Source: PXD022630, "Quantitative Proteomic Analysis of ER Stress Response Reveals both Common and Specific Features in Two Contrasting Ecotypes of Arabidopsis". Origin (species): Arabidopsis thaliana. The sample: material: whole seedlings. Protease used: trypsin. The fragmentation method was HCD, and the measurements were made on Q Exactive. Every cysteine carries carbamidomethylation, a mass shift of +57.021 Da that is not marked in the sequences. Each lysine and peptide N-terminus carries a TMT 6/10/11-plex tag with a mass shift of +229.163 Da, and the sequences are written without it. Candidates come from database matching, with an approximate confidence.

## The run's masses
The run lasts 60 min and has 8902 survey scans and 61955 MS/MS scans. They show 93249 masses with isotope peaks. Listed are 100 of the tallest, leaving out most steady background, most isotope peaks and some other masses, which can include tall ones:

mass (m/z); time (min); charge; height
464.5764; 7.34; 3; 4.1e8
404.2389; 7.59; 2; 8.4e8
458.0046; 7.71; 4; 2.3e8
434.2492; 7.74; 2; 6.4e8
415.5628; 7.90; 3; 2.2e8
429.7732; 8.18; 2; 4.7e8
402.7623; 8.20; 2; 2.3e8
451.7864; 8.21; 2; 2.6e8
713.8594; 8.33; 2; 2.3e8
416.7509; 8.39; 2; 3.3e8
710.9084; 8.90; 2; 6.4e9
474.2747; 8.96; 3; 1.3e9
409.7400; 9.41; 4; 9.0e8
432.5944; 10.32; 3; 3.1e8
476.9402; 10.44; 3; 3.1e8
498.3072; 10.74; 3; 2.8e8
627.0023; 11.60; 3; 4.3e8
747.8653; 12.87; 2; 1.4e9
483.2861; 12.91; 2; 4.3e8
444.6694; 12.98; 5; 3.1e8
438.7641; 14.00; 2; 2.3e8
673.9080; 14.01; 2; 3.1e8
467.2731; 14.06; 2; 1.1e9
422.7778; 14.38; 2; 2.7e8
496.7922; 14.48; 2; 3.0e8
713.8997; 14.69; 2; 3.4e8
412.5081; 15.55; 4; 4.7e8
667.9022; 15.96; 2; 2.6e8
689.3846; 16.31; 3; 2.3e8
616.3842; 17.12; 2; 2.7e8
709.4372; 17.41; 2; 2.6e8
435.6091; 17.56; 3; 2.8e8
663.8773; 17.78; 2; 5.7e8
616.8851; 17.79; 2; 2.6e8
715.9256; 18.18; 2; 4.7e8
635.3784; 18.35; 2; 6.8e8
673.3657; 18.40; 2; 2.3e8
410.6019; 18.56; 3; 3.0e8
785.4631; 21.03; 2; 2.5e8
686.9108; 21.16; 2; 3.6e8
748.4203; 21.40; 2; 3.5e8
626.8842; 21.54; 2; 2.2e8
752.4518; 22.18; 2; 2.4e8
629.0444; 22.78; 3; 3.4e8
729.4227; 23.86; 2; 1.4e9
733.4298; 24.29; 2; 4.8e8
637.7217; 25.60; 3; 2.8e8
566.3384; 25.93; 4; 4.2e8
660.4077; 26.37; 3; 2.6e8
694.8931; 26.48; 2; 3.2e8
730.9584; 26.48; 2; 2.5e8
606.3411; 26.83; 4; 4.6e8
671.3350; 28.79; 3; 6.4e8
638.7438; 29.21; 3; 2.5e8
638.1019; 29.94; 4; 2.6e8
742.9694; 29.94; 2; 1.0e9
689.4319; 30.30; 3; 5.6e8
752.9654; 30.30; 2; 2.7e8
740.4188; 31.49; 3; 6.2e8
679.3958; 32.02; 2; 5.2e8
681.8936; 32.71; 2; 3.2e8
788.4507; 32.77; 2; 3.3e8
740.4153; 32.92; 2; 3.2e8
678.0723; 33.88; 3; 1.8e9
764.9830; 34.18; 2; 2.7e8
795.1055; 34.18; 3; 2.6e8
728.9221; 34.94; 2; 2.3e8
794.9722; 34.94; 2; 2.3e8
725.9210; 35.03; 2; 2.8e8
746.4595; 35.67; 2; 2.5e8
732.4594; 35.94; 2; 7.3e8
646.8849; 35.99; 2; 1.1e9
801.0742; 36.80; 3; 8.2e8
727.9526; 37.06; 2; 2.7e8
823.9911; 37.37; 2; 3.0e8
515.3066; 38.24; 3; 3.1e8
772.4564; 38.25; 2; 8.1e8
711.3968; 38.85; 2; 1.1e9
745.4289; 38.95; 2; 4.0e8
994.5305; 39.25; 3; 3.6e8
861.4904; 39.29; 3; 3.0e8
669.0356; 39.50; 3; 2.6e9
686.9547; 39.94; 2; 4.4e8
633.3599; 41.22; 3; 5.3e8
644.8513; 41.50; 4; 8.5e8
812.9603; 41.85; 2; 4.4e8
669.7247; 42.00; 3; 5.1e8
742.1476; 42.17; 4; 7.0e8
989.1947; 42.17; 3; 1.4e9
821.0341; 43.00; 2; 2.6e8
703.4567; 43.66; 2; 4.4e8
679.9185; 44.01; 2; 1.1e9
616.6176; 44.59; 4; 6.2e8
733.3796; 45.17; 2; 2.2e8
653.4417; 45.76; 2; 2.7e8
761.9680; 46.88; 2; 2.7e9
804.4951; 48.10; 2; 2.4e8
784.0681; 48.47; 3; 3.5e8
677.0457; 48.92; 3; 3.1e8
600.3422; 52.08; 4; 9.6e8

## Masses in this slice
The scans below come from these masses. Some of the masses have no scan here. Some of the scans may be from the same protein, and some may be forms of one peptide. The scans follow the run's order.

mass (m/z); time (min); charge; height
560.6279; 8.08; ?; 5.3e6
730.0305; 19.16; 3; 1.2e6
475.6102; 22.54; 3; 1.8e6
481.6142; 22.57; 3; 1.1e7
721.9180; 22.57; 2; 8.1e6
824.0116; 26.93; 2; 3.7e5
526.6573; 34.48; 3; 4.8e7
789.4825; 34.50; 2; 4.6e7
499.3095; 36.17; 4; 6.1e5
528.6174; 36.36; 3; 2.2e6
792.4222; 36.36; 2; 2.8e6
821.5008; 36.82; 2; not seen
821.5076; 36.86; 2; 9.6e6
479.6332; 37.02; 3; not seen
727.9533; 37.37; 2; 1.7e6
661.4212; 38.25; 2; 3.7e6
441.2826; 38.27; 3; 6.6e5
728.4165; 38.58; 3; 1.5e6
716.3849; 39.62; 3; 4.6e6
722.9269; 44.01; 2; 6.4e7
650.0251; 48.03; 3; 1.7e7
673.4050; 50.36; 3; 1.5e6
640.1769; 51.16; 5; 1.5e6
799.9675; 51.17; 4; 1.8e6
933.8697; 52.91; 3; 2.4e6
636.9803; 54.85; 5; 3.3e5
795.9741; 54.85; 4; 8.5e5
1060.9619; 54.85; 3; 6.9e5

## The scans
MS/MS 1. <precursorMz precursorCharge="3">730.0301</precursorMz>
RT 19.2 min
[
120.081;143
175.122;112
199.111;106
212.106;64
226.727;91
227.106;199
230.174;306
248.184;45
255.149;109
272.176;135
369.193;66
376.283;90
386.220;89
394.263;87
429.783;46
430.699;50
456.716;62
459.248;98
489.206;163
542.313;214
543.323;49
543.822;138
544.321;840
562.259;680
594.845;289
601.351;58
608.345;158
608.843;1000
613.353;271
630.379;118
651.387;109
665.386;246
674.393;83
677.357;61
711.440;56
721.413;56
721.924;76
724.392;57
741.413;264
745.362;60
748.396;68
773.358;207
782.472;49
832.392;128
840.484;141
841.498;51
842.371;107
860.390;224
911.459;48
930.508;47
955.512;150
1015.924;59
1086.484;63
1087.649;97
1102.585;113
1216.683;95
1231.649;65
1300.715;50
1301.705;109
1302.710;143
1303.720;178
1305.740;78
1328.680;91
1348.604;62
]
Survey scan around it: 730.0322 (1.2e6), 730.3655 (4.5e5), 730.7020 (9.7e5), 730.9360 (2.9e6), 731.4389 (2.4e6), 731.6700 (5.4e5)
Possible peptides:
1) GCDPNSPEFDVQAGVNPR, very strong, 99%
Peaks accounted for: 120.081 = imm F; 175.122 = y1; 230.174 = tag ion; 255.149 = y2-NH3; 272.176 = y2; 369.193 = y3-NH3; 386.220 = y3; 489.206 = int. PEFD; 542.313 = y5; 543.323 = y5 isotope; 562.259 = b3; 613.353 = y6; 724.392 = y7-NH3; 741.413 = y7; 745.362 = a5; 773.358 = b5; 832.392 = a6; 840.484 = y8; 841.498 = y8 isotope; 860.390 = b6; 955.512 = y9; 1086.484 = b8; 1102.585 = y10; 1328.680 = y12

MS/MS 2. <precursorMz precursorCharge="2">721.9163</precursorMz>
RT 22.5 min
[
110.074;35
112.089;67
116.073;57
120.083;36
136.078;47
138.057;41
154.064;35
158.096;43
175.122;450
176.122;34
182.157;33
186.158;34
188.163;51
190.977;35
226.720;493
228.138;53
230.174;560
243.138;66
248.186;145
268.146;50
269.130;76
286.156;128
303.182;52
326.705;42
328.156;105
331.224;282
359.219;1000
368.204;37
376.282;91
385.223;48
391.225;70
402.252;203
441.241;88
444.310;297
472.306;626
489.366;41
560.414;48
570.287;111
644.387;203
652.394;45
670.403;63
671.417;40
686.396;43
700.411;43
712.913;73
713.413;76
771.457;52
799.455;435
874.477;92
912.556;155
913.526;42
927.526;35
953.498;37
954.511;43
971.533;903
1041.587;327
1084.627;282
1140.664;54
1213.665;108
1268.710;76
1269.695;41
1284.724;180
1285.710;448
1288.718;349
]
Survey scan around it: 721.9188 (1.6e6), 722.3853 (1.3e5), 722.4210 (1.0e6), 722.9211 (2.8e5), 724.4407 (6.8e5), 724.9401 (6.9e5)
Possible peptides:
1) EIPTELEVQR, very strong, 99%
Peaks accounted for: 112.089 = imm R-NH3; 158.096 = y1-NH3; 175.122 = y1; 176.122 = y1 isotope; 228.138 = int. VQ; 230.174 = tag ion; 243.138 = int. EL; 286.156 = y2-NH3; 303.182 = y2; 328.156 = int. PTE; 331.224 = a1; 359.219 = b1; 385.223 = y3-NH3; 402.252 = y3; 441.241 = int. IPTE; 444.310 = a2; 472.306 = b2; 570.287 = int. PTELE; 644.387 = y5; 652.394 = b4-H2O; 670.403 = b4; 671.417 = b4 isotope; 712.913 = precursor-H2O(2+); 713.413 = precursor-NH3(2+); 771.457 = a5; 799.455 = b5; 874.477 = y7; 912.556 = b6; 954.511 = y8-NH3; 971.533 = y8; 1041.587 = b7; 1084.627 = y9; 1140.664 = b8; 1268.710 = b9; 1269.695 = b9 isotope

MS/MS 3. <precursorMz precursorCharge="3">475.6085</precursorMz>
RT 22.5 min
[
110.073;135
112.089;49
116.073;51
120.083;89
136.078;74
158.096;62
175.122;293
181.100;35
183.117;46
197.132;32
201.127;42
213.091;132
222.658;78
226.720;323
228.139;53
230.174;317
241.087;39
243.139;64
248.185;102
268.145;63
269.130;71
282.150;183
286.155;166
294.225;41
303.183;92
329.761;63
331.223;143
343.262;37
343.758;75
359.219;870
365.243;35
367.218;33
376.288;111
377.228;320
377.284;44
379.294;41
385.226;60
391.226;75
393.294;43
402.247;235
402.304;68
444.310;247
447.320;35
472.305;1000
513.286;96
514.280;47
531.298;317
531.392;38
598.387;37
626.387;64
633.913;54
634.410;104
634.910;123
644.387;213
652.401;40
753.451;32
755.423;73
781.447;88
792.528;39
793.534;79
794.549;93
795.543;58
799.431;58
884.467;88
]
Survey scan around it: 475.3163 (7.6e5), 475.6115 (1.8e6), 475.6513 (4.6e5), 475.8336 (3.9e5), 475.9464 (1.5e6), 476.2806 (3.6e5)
Against scan 2, this peptide measures about 18.01 Da lighter. Shared peaks include scan 2's b1, b2, y1, y2 and y5. Shifted by that mass: that scan's b4 to 652.401, b5 to 781.447.
Possible peptides:
1) EIPT[-18.0106]ELEVQR, moderate, 65%
2) EIPTE[-18.0106]LEVQR, very weak, 25%
Localization is not certain.
Peaks accounted for, assuming the first: 112.089 = imm R-NH3; 158.096 = y1-NH3; 175.122 = y1; 181.100 = int. PT[-18.0106]; 213.091 = int. T[-18.0106]E; 228.139 = int. VQ; 230.174 = tag ion; 243.139 = int. EL; 286.155 = y2-NH3; 303.183 = y2; 331.223 = a1; 359.219 = b1; 385.226 = y3-NH3; 444.310 = a2; 472.305 = b2; 513.286 = y4-H2O; 531.298 = y4; 644.387 = y5; 652.401 = b4; 753.451 = a5; 755.423 = y6-H2O; 781.447 = b5

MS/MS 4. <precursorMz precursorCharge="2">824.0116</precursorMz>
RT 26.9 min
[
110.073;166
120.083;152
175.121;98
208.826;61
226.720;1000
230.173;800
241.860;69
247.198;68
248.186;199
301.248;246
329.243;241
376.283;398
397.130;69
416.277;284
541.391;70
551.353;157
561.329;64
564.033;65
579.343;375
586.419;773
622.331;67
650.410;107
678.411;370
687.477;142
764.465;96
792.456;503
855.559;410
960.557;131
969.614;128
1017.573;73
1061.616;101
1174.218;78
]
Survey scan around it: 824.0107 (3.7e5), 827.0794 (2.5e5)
Possible peptides:
1) VSYVNPATPLK, very strong, 99%
Peaks accounted for: 230.173 = tag ion; 301.248 = a1; 329.243 = b1; 376.283 = y1; 416.277 = b2; 551.353 = a3; 561.329 = b3-H2O; 579.343 = b3; 586.419 = y3; 650.410 = a4; 678.411 = b4; 687.477 = y4; 764.465 = a5; 792.456 = b5; 855.559 = y6; 960.557 = b7; 969.614 = y7; 1061.616 = b8

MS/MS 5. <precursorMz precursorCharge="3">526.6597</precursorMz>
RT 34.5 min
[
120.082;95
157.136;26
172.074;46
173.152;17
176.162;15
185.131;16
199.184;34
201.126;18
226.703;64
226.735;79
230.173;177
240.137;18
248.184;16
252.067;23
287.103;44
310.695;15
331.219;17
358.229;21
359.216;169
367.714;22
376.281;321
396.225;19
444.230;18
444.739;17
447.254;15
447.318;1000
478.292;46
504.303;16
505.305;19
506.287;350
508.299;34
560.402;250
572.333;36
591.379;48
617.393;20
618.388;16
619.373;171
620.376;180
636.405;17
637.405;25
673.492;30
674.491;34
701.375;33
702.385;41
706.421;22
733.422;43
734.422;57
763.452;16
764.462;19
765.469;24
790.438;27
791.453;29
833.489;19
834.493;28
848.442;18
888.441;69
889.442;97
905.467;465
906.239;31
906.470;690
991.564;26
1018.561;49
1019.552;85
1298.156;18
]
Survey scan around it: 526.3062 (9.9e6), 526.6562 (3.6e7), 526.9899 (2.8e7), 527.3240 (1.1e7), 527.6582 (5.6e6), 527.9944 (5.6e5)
Possible peptides:
1) EFLNGDLIAK, very strong, 99%
Peaks accounted for: 120.082 = imm F; 157.136 = int. IA-CO; 172.074 = int. NG; 185.131 = int. IA; 230.173 = tag ion; 287.103 = int. NGD; 331.219 = a1; 358.229 = y8(3+); 359.216 = b1; 376.281 = y1; 447.318 = y2; 478.292 = a2; 506.287 = b2; 560.402 = y3; 591.379 = a3; 619.373 = b3; 673.492 = y4; 733.422 = b4; 790.438 = b5; 888.441 = b6-NH3; 905.467 = b6; 1018.561 = b7

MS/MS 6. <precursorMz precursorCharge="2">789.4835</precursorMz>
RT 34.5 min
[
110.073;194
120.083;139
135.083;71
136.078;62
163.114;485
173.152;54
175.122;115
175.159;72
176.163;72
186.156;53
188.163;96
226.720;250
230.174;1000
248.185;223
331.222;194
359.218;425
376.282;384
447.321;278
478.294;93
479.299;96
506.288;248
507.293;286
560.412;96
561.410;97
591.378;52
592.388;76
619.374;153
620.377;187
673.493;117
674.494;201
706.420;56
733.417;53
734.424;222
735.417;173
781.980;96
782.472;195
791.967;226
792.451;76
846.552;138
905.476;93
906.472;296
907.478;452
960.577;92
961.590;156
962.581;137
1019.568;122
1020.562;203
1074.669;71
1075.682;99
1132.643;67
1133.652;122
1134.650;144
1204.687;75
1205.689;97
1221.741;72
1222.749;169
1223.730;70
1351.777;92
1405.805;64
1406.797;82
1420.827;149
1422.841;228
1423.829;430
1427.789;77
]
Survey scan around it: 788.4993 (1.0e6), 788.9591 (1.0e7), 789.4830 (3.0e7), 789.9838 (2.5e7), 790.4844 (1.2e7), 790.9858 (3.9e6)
The same neutral mass as scan 5, in a different charge state and at about the same time. The peaks in common include that scan's b2, b3, b4, b6, y1, y2, y3 and y4.
Possible peptides:
1) EFLNGDLIAK, very strong, 99%
Peaks accounted for: 120.083 = imm F; 230.174 = tag ion; 331.222 = a1; 359.218 = b1; 376.282 = y1; 447.321 = y2; 478.294 = a2; 506.288 = b2; 560.412 = y3; 591.378 = a3; 619.374 = b3; 673.493 = y4; 733.417 = b4; 905.476 = b6

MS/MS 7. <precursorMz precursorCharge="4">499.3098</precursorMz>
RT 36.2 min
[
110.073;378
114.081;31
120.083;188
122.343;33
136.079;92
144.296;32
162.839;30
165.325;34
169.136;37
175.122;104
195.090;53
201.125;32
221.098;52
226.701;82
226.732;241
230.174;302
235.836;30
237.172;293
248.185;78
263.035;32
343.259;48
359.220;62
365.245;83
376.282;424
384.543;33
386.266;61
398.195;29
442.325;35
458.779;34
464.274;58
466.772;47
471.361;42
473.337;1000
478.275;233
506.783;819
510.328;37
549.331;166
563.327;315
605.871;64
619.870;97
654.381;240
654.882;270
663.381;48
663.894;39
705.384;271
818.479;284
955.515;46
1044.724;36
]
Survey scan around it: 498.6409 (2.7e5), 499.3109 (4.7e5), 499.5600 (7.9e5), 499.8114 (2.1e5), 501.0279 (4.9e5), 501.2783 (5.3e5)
Possible peptides:
1) FVNDLHGLISPVPK, very strong, 99%
Peaks accounted for: 110.073 = imm H; 120.083 = imm F; 195.090 = int. HG; 201.125 = int. IS; 230.174 = tag ion; 237.172 = y2(2+); 376.282 = y1; 473.337 = y2; 478.275 = b6(2+); 506.783 = b7(2+); 563.327 = b8(2+); 619.870 = b9(2+); 654.381 = b10-H2O(2+); 654.882 = b10-NH3(2+); 663.381 = b10(2+); 705.384 = b4; 818.479 = b5

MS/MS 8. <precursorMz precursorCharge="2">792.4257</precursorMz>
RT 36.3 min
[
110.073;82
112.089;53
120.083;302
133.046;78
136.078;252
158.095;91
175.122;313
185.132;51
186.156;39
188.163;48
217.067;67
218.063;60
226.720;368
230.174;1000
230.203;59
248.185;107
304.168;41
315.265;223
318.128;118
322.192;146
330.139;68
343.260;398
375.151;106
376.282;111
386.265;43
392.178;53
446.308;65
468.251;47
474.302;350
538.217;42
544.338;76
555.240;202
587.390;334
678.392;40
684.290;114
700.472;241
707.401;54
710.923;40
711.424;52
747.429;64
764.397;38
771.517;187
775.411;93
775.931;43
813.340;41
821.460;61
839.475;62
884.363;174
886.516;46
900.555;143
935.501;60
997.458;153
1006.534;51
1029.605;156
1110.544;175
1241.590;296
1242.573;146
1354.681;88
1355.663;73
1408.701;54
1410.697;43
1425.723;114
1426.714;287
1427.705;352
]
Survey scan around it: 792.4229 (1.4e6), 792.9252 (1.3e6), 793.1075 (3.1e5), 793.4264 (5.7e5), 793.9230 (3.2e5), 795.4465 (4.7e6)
Possible peptides:
1) LMLIAEEYGCR, very strong, 99%
Peaks accounted for: 112.089 = imm R-NH3; 133.046 = imm C(cam); 136.078 = imm Y; 158.095 = y1-NH3; 175.122 = y1; 185.132 = int. IA; 218.063 = int. GC; 230.174 = tag ion; 315.265 = a1; 318.128 = y2-NH3; 330.139 = int. AEE; 343.260 = b1; 375.151 = y3-NH3; 392.178 = y3; 446.308 = a2; 474.302 = b2; 538.217 = y4-NH3; 555.240 = y4; 587.390 = b3; 684.290 = y5; 700.472 = b4; 771.517 = b5; 813.340 = y6; 884.363 = y7; 900.555 = b6; 997.458 = y8; 1029.605 = b7; 1110.544 = y9; 1241.590 = y10; 1242.573 = y10 isotope

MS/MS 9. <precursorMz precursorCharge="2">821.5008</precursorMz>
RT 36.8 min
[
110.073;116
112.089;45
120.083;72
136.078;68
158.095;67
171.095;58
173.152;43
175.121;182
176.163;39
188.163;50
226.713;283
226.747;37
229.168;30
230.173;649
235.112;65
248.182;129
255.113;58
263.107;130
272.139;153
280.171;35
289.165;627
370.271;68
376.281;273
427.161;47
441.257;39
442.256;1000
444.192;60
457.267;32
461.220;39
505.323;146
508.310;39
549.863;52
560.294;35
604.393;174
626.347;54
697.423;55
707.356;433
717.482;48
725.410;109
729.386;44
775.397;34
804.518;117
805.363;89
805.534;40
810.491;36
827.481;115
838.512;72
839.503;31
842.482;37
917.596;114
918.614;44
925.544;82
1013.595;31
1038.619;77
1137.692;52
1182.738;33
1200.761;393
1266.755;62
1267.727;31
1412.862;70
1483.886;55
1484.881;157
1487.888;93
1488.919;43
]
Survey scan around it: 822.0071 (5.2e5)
Possible peptides:
1) PDPSVLSIVEK, very strong, 99%
Peaks accounted for: 230.173 = tag ion; 376.281 = y1; 442.256 = b2; 505.323 = y2; 604.393 = y3; 626.347 = b4; 697.423 = a5; 717.482 = y4; 725.410 = b5; 804.518 = y5; 805.534 = y5 isotope; 838.512 = b6; 839.503 = b6 isotope; 917.596 = y6; 918.614 = y6 isotope; 925.544 = b7; 1038.619 = b8; 1137.692 = b9; 1182.738 = y9-H2O; 1200.761 = y9; 1266.755 = b10

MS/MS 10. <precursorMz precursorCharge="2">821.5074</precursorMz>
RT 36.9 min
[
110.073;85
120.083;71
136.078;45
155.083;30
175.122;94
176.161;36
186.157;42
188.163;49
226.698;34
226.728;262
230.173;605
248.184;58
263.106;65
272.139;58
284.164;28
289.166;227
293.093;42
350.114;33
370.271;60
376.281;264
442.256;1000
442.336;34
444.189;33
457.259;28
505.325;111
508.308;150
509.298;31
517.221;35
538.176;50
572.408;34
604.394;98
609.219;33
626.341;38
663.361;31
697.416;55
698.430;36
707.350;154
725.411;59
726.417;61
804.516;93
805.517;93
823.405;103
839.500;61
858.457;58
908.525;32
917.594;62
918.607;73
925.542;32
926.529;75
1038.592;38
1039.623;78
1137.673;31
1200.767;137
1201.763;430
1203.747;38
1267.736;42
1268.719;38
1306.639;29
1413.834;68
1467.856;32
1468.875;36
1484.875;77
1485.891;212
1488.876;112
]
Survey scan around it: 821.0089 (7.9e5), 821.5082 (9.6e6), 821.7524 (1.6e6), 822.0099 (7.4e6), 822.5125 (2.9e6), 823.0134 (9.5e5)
The same precursor as scan 9 and at about the same time. Recurring here: that scan's b7, b9, y1, y2, y3, y5, y6 and y9.
Possible peptides:
1) PDPSVLSIVEK, very strong, 99%
Peaks accounted for: 230.173 = tag ion; 284.164 = int. PSV; 376.281 = y1; 442.256 = b2; 505.325 = y2; 604.394 = y3; 626.341 = b4; 697.416 = a5; 698.430 = a5 isotope; 725.411 = b5; 804.516 = y5; 805.517 = y5 isotope; 917.594 = y6; 925.542 = b7; 1137.673 = b9; 1200.767 = y9

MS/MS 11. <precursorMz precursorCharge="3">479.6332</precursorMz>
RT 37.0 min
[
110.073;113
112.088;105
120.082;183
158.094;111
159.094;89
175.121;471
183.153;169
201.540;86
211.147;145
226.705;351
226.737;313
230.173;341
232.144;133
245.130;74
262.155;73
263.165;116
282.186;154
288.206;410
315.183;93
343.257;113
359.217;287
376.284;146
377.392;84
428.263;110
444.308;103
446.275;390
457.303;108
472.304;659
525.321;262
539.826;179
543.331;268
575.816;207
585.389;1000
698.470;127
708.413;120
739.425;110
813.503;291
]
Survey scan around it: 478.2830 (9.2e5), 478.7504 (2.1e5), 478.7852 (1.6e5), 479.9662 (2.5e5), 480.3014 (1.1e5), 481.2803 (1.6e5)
Possible peptides: none found

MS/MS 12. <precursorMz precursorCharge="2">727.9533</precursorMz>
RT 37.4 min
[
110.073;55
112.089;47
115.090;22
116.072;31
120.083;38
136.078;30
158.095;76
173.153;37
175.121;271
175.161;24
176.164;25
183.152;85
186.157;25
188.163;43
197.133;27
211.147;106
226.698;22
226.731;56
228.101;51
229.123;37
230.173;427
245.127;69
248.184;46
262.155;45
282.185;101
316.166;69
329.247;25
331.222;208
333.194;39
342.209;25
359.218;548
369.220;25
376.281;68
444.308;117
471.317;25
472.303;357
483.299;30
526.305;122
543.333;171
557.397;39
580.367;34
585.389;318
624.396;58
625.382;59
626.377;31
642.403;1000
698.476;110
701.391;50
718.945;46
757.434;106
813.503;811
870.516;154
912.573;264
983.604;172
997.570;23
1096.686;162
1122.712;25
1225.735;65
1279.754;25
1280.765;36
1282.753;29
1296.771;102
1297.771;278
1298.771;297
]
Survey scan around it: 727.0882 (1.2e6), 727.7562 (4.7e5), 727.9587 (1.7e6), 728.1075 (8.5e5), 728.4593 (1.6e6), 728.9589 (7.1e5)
Possible peptides:
1) EIIIDVPLASR, very strong, 99%
Peaks accounted for: 112.089 = imm R-NH3; 158.095 = y1-NH3; 175.121 = y1; 183.152 = int. PL-CO; 197.133 = int. VP; 211.147 = int. PL; 229.123 = int. ID; 230.173 = tag ion; 245.127 = y2-NH3; 262.155 = y2; 282.185 = int. PLA; 316.166 = y3-NH3; 331.222 = a1; 333.194 = y3; 342.209 = int. IID; 359.218 = b1; 369.220 = int. PLAS; 444.308 = a2; 472.303 = b2; 483.299 = y9-H2O(2+); 526.305 = y5-NH3; 543.333 = y5; 557.397 = a3; 585.389 = b3; 624.396 = y6-H2O; 642.403 = y6; 698.476 = b4; 718.945 = precursor-H2O(2+); 757.434 = y7; 813.503 = b5; 870.516 = y8; 912.573 = b6; 983.604 = y9; 1096.686 = y10; 1122.712 = b8

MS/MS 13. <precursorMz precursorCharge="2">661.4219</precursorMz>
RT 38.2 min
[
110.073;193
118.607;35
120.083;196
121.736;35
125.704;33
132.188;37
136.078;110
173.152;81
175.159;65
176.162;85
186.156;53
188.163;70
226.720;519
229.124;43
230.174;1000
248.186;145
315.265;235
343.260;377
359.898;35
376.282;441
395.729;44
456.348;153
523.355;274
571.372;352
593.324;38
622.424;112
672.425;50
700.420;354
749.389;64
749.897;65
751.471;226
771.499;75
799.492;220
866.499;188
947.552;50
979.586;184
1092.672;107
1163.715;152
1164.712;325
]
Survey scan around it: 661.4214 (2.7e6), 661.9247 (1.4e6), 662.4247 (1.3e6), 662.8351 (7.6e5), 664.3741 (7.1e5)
Possible peptides:
1) LLDEVFK, very strong, 99%
Peaks accounted for: 120.083 = imm F; 229.124 = int. LD; 230.174 = tag ion; 315.265 = a1; 343.260 = b1; 376.282 = y1; 456.348 = b2; 523.355 = y2; 571.372 = b3; 622.424 = y3; 672.425 = a4; 700.420 = b4; 751.471 = y4; 771.499 = a5; 799.492 = b5; 866.499 = y5; 979.586 = y6

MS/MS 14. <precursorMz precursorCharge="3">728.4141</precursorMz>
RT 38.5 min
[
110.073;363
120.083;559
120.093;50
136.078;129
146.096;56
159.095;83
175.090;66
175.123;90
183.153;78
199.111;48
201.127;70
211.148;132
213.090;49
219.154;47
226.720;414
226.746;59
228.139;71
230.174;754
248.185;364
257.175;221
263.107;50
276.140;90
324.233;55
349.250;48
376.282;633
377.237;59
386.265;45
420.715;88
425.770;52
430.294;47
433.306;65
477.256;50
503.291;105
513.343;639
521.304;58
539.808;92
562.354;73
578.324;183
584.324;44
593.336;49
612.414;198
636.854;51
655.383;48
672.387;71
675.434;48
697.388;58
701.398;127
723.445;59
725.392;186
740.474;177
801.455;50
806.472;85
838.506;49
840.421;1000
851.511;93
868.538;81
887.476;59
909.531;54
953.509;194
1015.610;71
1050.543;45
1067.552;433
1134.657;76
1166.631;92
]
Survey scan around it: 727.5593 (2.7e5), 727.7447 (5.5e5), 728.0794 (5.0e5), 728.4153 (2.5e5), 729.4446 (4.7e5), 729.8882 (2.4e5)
Possible peptides:
1) FSGGFDINVFQQVHK at M+2, very strong, 99%
Peaks accounted for: 110.073 = imm H; 120.083 = imm F; 228.139 = int. IN; 230.174 = tag ion; 257.175 = y2(2+); 263.107 = int. FD; 276.140 = int. FQ; 349.250 = a1; 376.282 = y1; 503.291 = b3-H2O; 513.343 = y2; 521.304 = b3; 578.324 = b4; 612.414 = y3; 723.445 = y4-NH3; 725.392 = b5; 740.474 = y4; 840.421 = b6; 851.511 = y5-NH3; 868.538 = y5; 953.509 = b7; 1015.610 = y6; 1067.552 = b8; 1166.631 = b9

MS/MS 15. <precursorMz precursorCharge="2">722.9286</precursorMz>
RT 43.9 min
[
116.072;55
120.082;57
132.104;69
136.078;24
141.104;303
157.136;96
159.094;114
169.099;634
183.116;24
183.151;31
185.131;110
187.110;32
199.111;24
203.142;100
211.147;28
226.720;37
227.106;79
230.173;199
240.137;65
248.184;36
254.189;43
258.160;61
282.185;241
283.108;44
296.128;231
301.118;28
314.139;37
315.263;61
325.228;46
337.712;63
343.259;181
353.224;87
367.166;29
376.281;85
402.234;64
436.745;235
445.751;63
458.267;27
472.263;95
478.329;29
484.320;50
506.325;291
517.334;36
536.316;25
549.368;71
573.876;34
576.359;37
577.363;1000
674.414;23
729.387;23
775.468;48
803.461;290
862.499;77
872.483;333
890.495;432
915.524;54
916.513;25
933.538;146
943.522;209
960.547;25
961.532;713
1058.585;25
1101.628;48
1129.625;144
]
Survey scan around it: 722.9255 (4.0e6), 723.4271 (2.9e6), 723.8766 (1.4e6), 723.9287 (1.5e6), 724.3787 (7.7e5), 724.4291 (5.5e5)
Possible peptides:
1) LYAPESAPALAL, very strong, 99%
Peaks accounted for: 132.104 = y1; 136.078 = imm Y; 141.104 = int. AP-CO; 169.099 = int. AP; 185.131 = y2-H2O; 199.111 = int. PE-CO; 203.142 = y2; 227.106 = int. PE; 230.173 = tag ion; 240.137 = int. APA; 282.185 = int. PAL; 296.128 = int. PES-H2O; 314.139 = int. PES; 315.263 = a1; 343.259 = b1; 353.224 = int. APAL; 478.329 = a2; 484.320 = y5; 506.325 = b2; 549.368 = a3; 577.363 = b3; 674.414 = b4; 775.468 = a5; 803.461 = b5; 862.499 = a6; 872.483 = b6-H2O; 890.495 = b6; 933.538 = a7; 943.522 = b7-H2O; 961.532 = b7; 1058.585 = b8; 1101.628 = a9; 1129.625 = b9

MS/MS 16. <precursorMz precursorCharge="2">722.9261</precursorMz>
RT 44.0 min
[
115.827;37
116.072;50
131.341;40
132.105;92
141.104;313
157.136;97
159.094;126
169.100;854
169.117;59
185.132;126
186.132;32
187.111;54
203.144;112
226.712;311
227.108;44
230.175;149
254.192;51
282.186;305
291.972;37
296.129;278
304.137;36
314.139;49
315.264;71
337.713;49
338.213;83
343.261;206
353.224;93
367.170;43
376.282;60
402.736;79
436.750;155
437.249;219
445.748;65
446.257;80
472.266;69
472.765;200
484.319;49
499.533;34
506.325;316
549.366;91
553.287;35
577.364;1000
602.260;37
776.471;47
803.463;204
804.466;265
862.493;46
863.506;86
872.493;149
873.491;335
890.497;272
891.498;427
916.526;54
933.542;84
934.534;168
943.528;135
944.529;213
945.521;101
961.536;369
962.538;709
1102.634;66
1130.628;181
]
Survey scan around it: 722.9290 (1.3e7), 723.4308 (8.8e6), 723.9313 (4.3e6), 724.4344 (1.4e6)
The same precursor as scan 15 and at about the same time. Shared peaks include that scan's b2, b3, b5, b6, b7, y1, y2 and y5.
Possible peptides:
1) LYAPESAPALAL, very strong, 99%
Peaks accounted for: 132.105 = y1; 185.132 = y2-H2O; 186.132 = y2-H2O isotope; 203.144 = y2; 230.175 = tag ion; 282.186 = int. PAL; 296.129 = int. PES-H2O; 314.139 = int. PES; 315.264 = a1; 343.261 = b1; 353.224 = int. APAL; 484.319 = y5; 506.325 = b2; 549.366 = a3; 577.364 = b3; 803.463 = b5; 862.493 = a6; 872.493 = b6-H2O; 890.497 = b6; 933.542 = a7; 943.528 = b7-H2O; 961.536 = b7

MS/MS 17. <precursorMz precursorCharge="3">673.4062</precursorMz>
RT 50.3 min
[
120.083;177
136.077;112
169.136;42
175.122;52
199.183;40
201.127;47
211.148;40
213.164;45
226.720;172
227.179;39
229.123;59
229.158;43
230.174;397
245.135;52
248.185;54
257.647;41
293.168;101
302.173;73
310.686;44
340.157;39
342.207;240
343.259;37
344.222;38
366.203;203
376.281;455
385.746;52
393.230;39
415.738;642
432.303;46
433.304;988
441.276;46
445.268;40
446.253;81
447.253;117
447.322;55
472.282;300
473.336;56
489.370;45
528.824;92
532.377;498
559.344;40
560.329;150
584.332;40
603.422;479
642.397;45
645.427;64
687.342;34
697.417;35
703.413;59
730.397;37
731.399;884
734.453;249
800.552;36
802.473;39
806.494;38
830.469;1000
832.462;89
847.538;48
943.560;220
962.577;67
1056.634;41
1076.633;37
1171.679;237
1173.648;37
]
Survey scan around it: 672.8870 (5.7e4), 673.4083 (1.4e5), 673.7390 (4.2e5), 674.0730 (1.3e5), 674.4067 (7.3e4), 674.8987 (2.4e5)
Possible peptides:
1) NTSAQVILDLMAVGK, very strong, 99%
Peaks accounted for: 199.183 = int. IL-CO; 201.127 = int. LD-CO; 213.164 = int. VI; 227.179 = int. IL; 229.123 = int. LD; 230.174 = tag ion; 245.135 = int. LM; 342.207 = int. ILD; 344.222 = b1; 376.281 = y1; 433.304 = y2; 441.276 = int. VILD; 445.268 = b2; 532.377 = y3; 603.422 = y4; 703.413 = a5; 731.399 = b5; 734.453 = y5; 802.473 = a6; 830.469 = b6; 847.538 = y6; 943.560 = b7; 962.577 = y7; 1056.634 = b8; 1171.679 = b9

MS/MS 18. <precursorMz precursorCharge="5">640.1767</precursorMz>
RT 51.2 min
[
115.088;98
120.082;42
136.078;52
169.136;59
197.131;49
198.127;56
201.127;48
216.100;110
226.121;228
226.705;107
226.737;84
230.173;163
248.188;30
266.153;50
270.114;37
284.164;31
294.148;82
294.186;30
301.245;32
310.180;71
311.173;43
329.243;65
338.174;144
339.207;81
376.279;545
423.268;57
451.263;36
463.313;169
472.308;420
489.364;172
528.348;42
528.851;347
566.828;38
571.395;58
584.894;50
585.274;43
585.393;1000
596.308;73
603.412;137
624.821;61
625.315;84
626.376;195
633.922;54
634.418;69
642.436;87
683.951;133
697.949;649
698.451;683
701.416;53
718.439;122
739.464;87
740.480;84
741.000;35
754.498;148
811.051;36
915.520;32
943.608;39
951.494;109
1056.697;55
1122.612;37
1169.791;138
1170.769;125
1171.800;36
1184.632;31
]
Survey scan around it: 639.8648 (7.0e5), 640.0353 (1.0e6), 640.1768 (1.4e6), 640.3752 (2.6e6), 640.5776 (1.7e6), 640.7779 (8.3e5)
Possible peptides:
1) KLQDILPQIISQLGPDNM[+15.9949]DNLK, very strong, 99%
Peaks accounted for: 198.127 = int. PQ-CO; 201.127 = int. IS; 216.100 = int. SQ; 226.121 = int. PQ; 230.173 = tag ion; 270.114 = int. GPD; 339.207 = int. LPQ; 376.279 = y1; 463.313 = b4-H2O(2+); 472.308 = b4(2+); 489.364 = y2; 528.851 = b5(2+); 585.393 = b6(2+); 596.308 = y8(2+); 603.412 = y3; 624.821 = y9(2+); 625.315 = y9(2+) isotope; 633.922 = b7(2+); 634.418 = b7(2+) isotope; 697.949 = b8(2+); 698.451 = b8(2+) isotope; 701.416 = y4-NH3; 718.439 = y4; 754.498 = b9(2+); 811.051 = b10(2+); 915.520 = y6-CH4SO; 943.608 = b4; 1056.697 = b5; 1169.791 = b6; 1184.632 = y9-CH4SO

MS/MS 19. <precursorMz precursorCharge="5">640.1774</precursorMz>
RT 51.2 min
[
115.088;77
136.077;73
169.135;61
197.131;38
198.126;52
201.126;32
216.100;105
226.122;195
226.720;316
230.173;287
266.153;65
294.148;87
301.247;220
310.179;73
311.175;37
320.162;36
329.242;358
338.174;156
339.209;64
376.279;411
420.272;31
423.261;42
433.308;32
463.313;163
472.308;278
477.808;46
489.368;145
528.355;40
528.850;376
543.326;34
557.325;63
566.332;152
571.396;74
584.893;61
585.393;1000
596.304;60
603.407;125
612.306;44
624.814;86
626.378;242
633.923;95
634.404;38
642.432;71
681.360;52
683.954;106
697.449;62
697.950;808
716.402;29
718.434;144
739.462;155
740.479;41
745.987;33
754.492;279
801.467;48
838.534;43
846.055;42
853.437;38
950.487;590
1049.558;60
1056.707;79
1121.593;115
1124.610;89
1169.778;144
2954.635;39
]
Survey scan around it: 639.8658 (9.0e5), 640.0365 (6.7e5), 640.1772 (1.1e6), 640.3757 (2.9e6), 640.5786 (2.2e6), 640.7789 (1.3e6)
Same precursor as scan 18 and at about the same time. Shared peaks include that scan's b8(2+), b9(2+), y1, y2, y3, y4, y8(2+) and y9(2+).
Possible peptides:
1) KLQDILPQIISQLGPDNM[+15.9949]DNLK, very strong, 99%
Peaks accounted for: 198.126 = int. PQ-CO; 201.126 = int. IS; 216.100 = int. SQ; 226.122 = int. PQ; 230.173 = tag ion; 339.209 = int. LPQ; 376.279 = y1; 472.308 = b4(2+); 489.368 = y2; 528.850 = b5(2+); 585.393 = b6(2+); 596.304 = y8(2+); 603.407 = y3; 624.814 = y9(2+); 633.923 = b7(2+); 681.360 = y10(2+); 697.950 = b8(2+); 718.434 = y4; 754.492 = b9(2+); 801.467 = y5-CH4SO; 1169.778 = b6

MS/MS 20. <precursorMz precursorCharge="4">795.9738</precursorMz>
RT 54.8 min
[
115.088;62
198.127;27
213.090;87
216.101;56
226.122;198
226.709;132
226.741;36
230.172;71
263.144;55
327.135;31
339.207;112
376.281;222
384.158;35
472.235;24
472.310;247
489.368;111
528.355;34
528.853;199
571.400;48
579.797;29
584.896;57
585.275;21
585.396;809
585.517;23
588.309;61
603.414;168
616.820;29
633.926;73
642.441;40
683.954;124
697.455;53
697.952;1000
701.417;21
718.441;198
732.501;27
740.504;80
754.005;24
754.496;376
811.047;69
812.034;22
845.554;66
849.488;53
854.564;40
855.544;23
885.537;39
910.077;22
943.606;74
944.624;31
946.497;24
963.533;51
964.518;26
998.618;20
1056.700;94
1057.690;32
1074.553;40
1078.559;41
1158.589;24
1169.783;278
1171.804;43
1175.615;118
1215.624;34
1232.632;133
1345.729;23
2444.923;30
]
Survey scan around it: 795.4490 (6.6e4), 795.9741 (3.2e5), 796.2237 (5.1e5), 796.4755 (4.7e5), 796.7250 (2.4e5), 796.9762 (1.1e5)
Compared with scan 18, this peptide measures about 15.98 Da lighter. Shared peaks include that scan's b7(2+), b8(2+), b9(2+), b10(2+), y1, y2, y3 and y4. Moved by the same mass, divided by the ion's charge: scan 18's y8(2+) to 588.309, y9(2+) to 616.820.
Possible peptides:
1) KLQDILPQIISQLGPDNMDNLK, very strong, 99%
Peaks accounted for: 198.127 = int. PQ-CO; 213.090 = int. PD; 216.101 = int. SQ; 226.122 = int. PQ; 230.172 = tag ion; 327.135 = int. PDN; 339.207 = int. LPQ; 376.281 = y1; 384.158 = int. GPDN; 472.310 = b4(2+); 489.368 = y2; 528.853 = b5(2+); 579.797 = y8-NH3(2+); 585.396 = b6(2+); 588.309 = y8(2+); 603.414 = y3; 616.820 = y9(2+); 633.926 = b7(2+); 697.952 = b8(2+); 701.417 = y4-NH3; 718.441 = y4; 754.496 = b9(2+); 811.047 = b10(2+); 845.554 = b11-H2O(2+); 849.488 = y5; 854.564 = b11(2+); 910.077 = b12-NH3(2+); 943.606 = b4; 944.624 = b4 isotope; 946.497 = y6-NH3; 963.533 = y6; 1056.700 = b5; 1057.690 = b5 isotope; 1078.559 = y7; 1158.589 = y8-NH3; 1169.783 = b6; 1175.615 = y8; 1232.632 = y9; 1345.729 = y10

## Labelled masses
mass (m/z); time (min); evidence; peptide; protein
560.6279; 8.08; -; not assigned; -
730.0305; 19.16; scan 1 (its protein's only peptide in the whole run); GCDPNSPEFDVQAGVNPR; CCR4-NOT transcription complex subunit 11 (A0A654G253) (rests on one peptide)
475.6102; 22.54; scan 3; EIPT[-18.0106]ELEVQR (site uncertain); ATFDB2
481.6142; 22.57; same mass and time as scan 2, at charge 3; EIPTELEVQR; ATFDB2
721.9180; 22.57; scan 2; EIPTELEVQR; ATFDB2
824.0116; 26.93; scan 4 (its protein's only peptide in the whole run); VSYVNPATPLK; SKS16 (rests on one peptide)
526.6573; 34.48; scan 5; EFLNGDLIAK; PSAF
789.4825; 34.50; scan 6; EFLNGDLIAK; PSAF
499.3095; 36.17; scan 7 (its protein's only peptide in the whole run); FVNDLHGLISPVPK; PEX11D (rests on one peptide)
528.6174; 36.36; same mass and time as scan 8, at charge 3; LMLIAEEYGCR; ATFDB2
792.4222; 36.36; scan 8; LMLIAEEYGCR; ATFDB2
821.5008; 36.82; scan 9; PDPSVLSIVEK; AIM1
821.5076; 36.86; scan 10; PDPSVLSIVEK; AIM1
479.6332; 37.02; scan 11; not assigned; -
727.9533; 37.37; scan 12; EIIIDVPLASR; PSAF
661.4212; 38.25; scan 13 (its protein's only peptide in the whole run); LLDEVFK; CS26 (rests on one peptide)
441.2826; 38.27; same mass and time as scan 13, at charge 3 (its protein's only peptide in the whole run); LLDEVFK; CS26 (rests on one peptide)
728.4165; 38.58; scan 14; FSGGFDINVFQQVHK at M+2; AIM1
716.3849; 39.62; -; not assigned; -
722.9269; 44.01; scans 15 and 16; LYAPESAPALAL; PSAF
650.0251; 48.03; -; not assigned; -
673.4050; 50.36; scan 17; NTSAQVILDLMAVGK; AIM1
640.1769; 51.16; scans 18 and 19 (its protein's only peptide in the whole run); KLQDILPQIISQLGPDNM[+15.9949]DNLK; BTF3 (rests on one peptide)
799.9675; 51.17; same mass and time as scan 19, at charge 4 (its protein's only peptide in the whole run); KLQDILPQIISQLGPDNM[+15.9949]DNLK; BTF3 (rests on one peptide)
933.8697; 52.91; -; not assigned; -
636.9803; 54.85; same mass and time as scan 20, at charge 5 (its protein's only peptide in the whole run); KLQDILPQIISQLGPDNMDNLK; BTF3 (rests on one peptide)
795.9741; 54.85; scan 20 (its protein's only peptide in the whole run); KLQDILPQIISQLGPDNMDNLK; BTF3 (rests on one peptide)
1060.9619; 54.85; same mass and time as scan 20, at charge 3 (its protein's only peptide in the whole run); KLQDILPQIISQLGPDNMDNLK; BTF3 (rests on one peptide)

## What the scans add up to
- Scans 2, 3 and 8: 2 peptides of F-box protein (DUF295) (ATFDB2, Q9SXC7). These scans cover residues 66-76 and 207-216 of its 413 residues.
- Scans 5, 6, 12, 15 and 16: 3 peptides of Photosystem I reaction center subunit III, chloroplastic (PSAF, Q9SHE8). These scans cover residues 98-109, 185-195 and 210-219 of its 221 residues.
- Scans 9, 10, 14 and 17: 3 peptides of Peroxisomal fatty acid beta-oxidation multifunctional protein AIM1 (AIM1, Q9ZPI6). These scans cover residues 62-76, 464-478 and 593-603 of its 721 residues.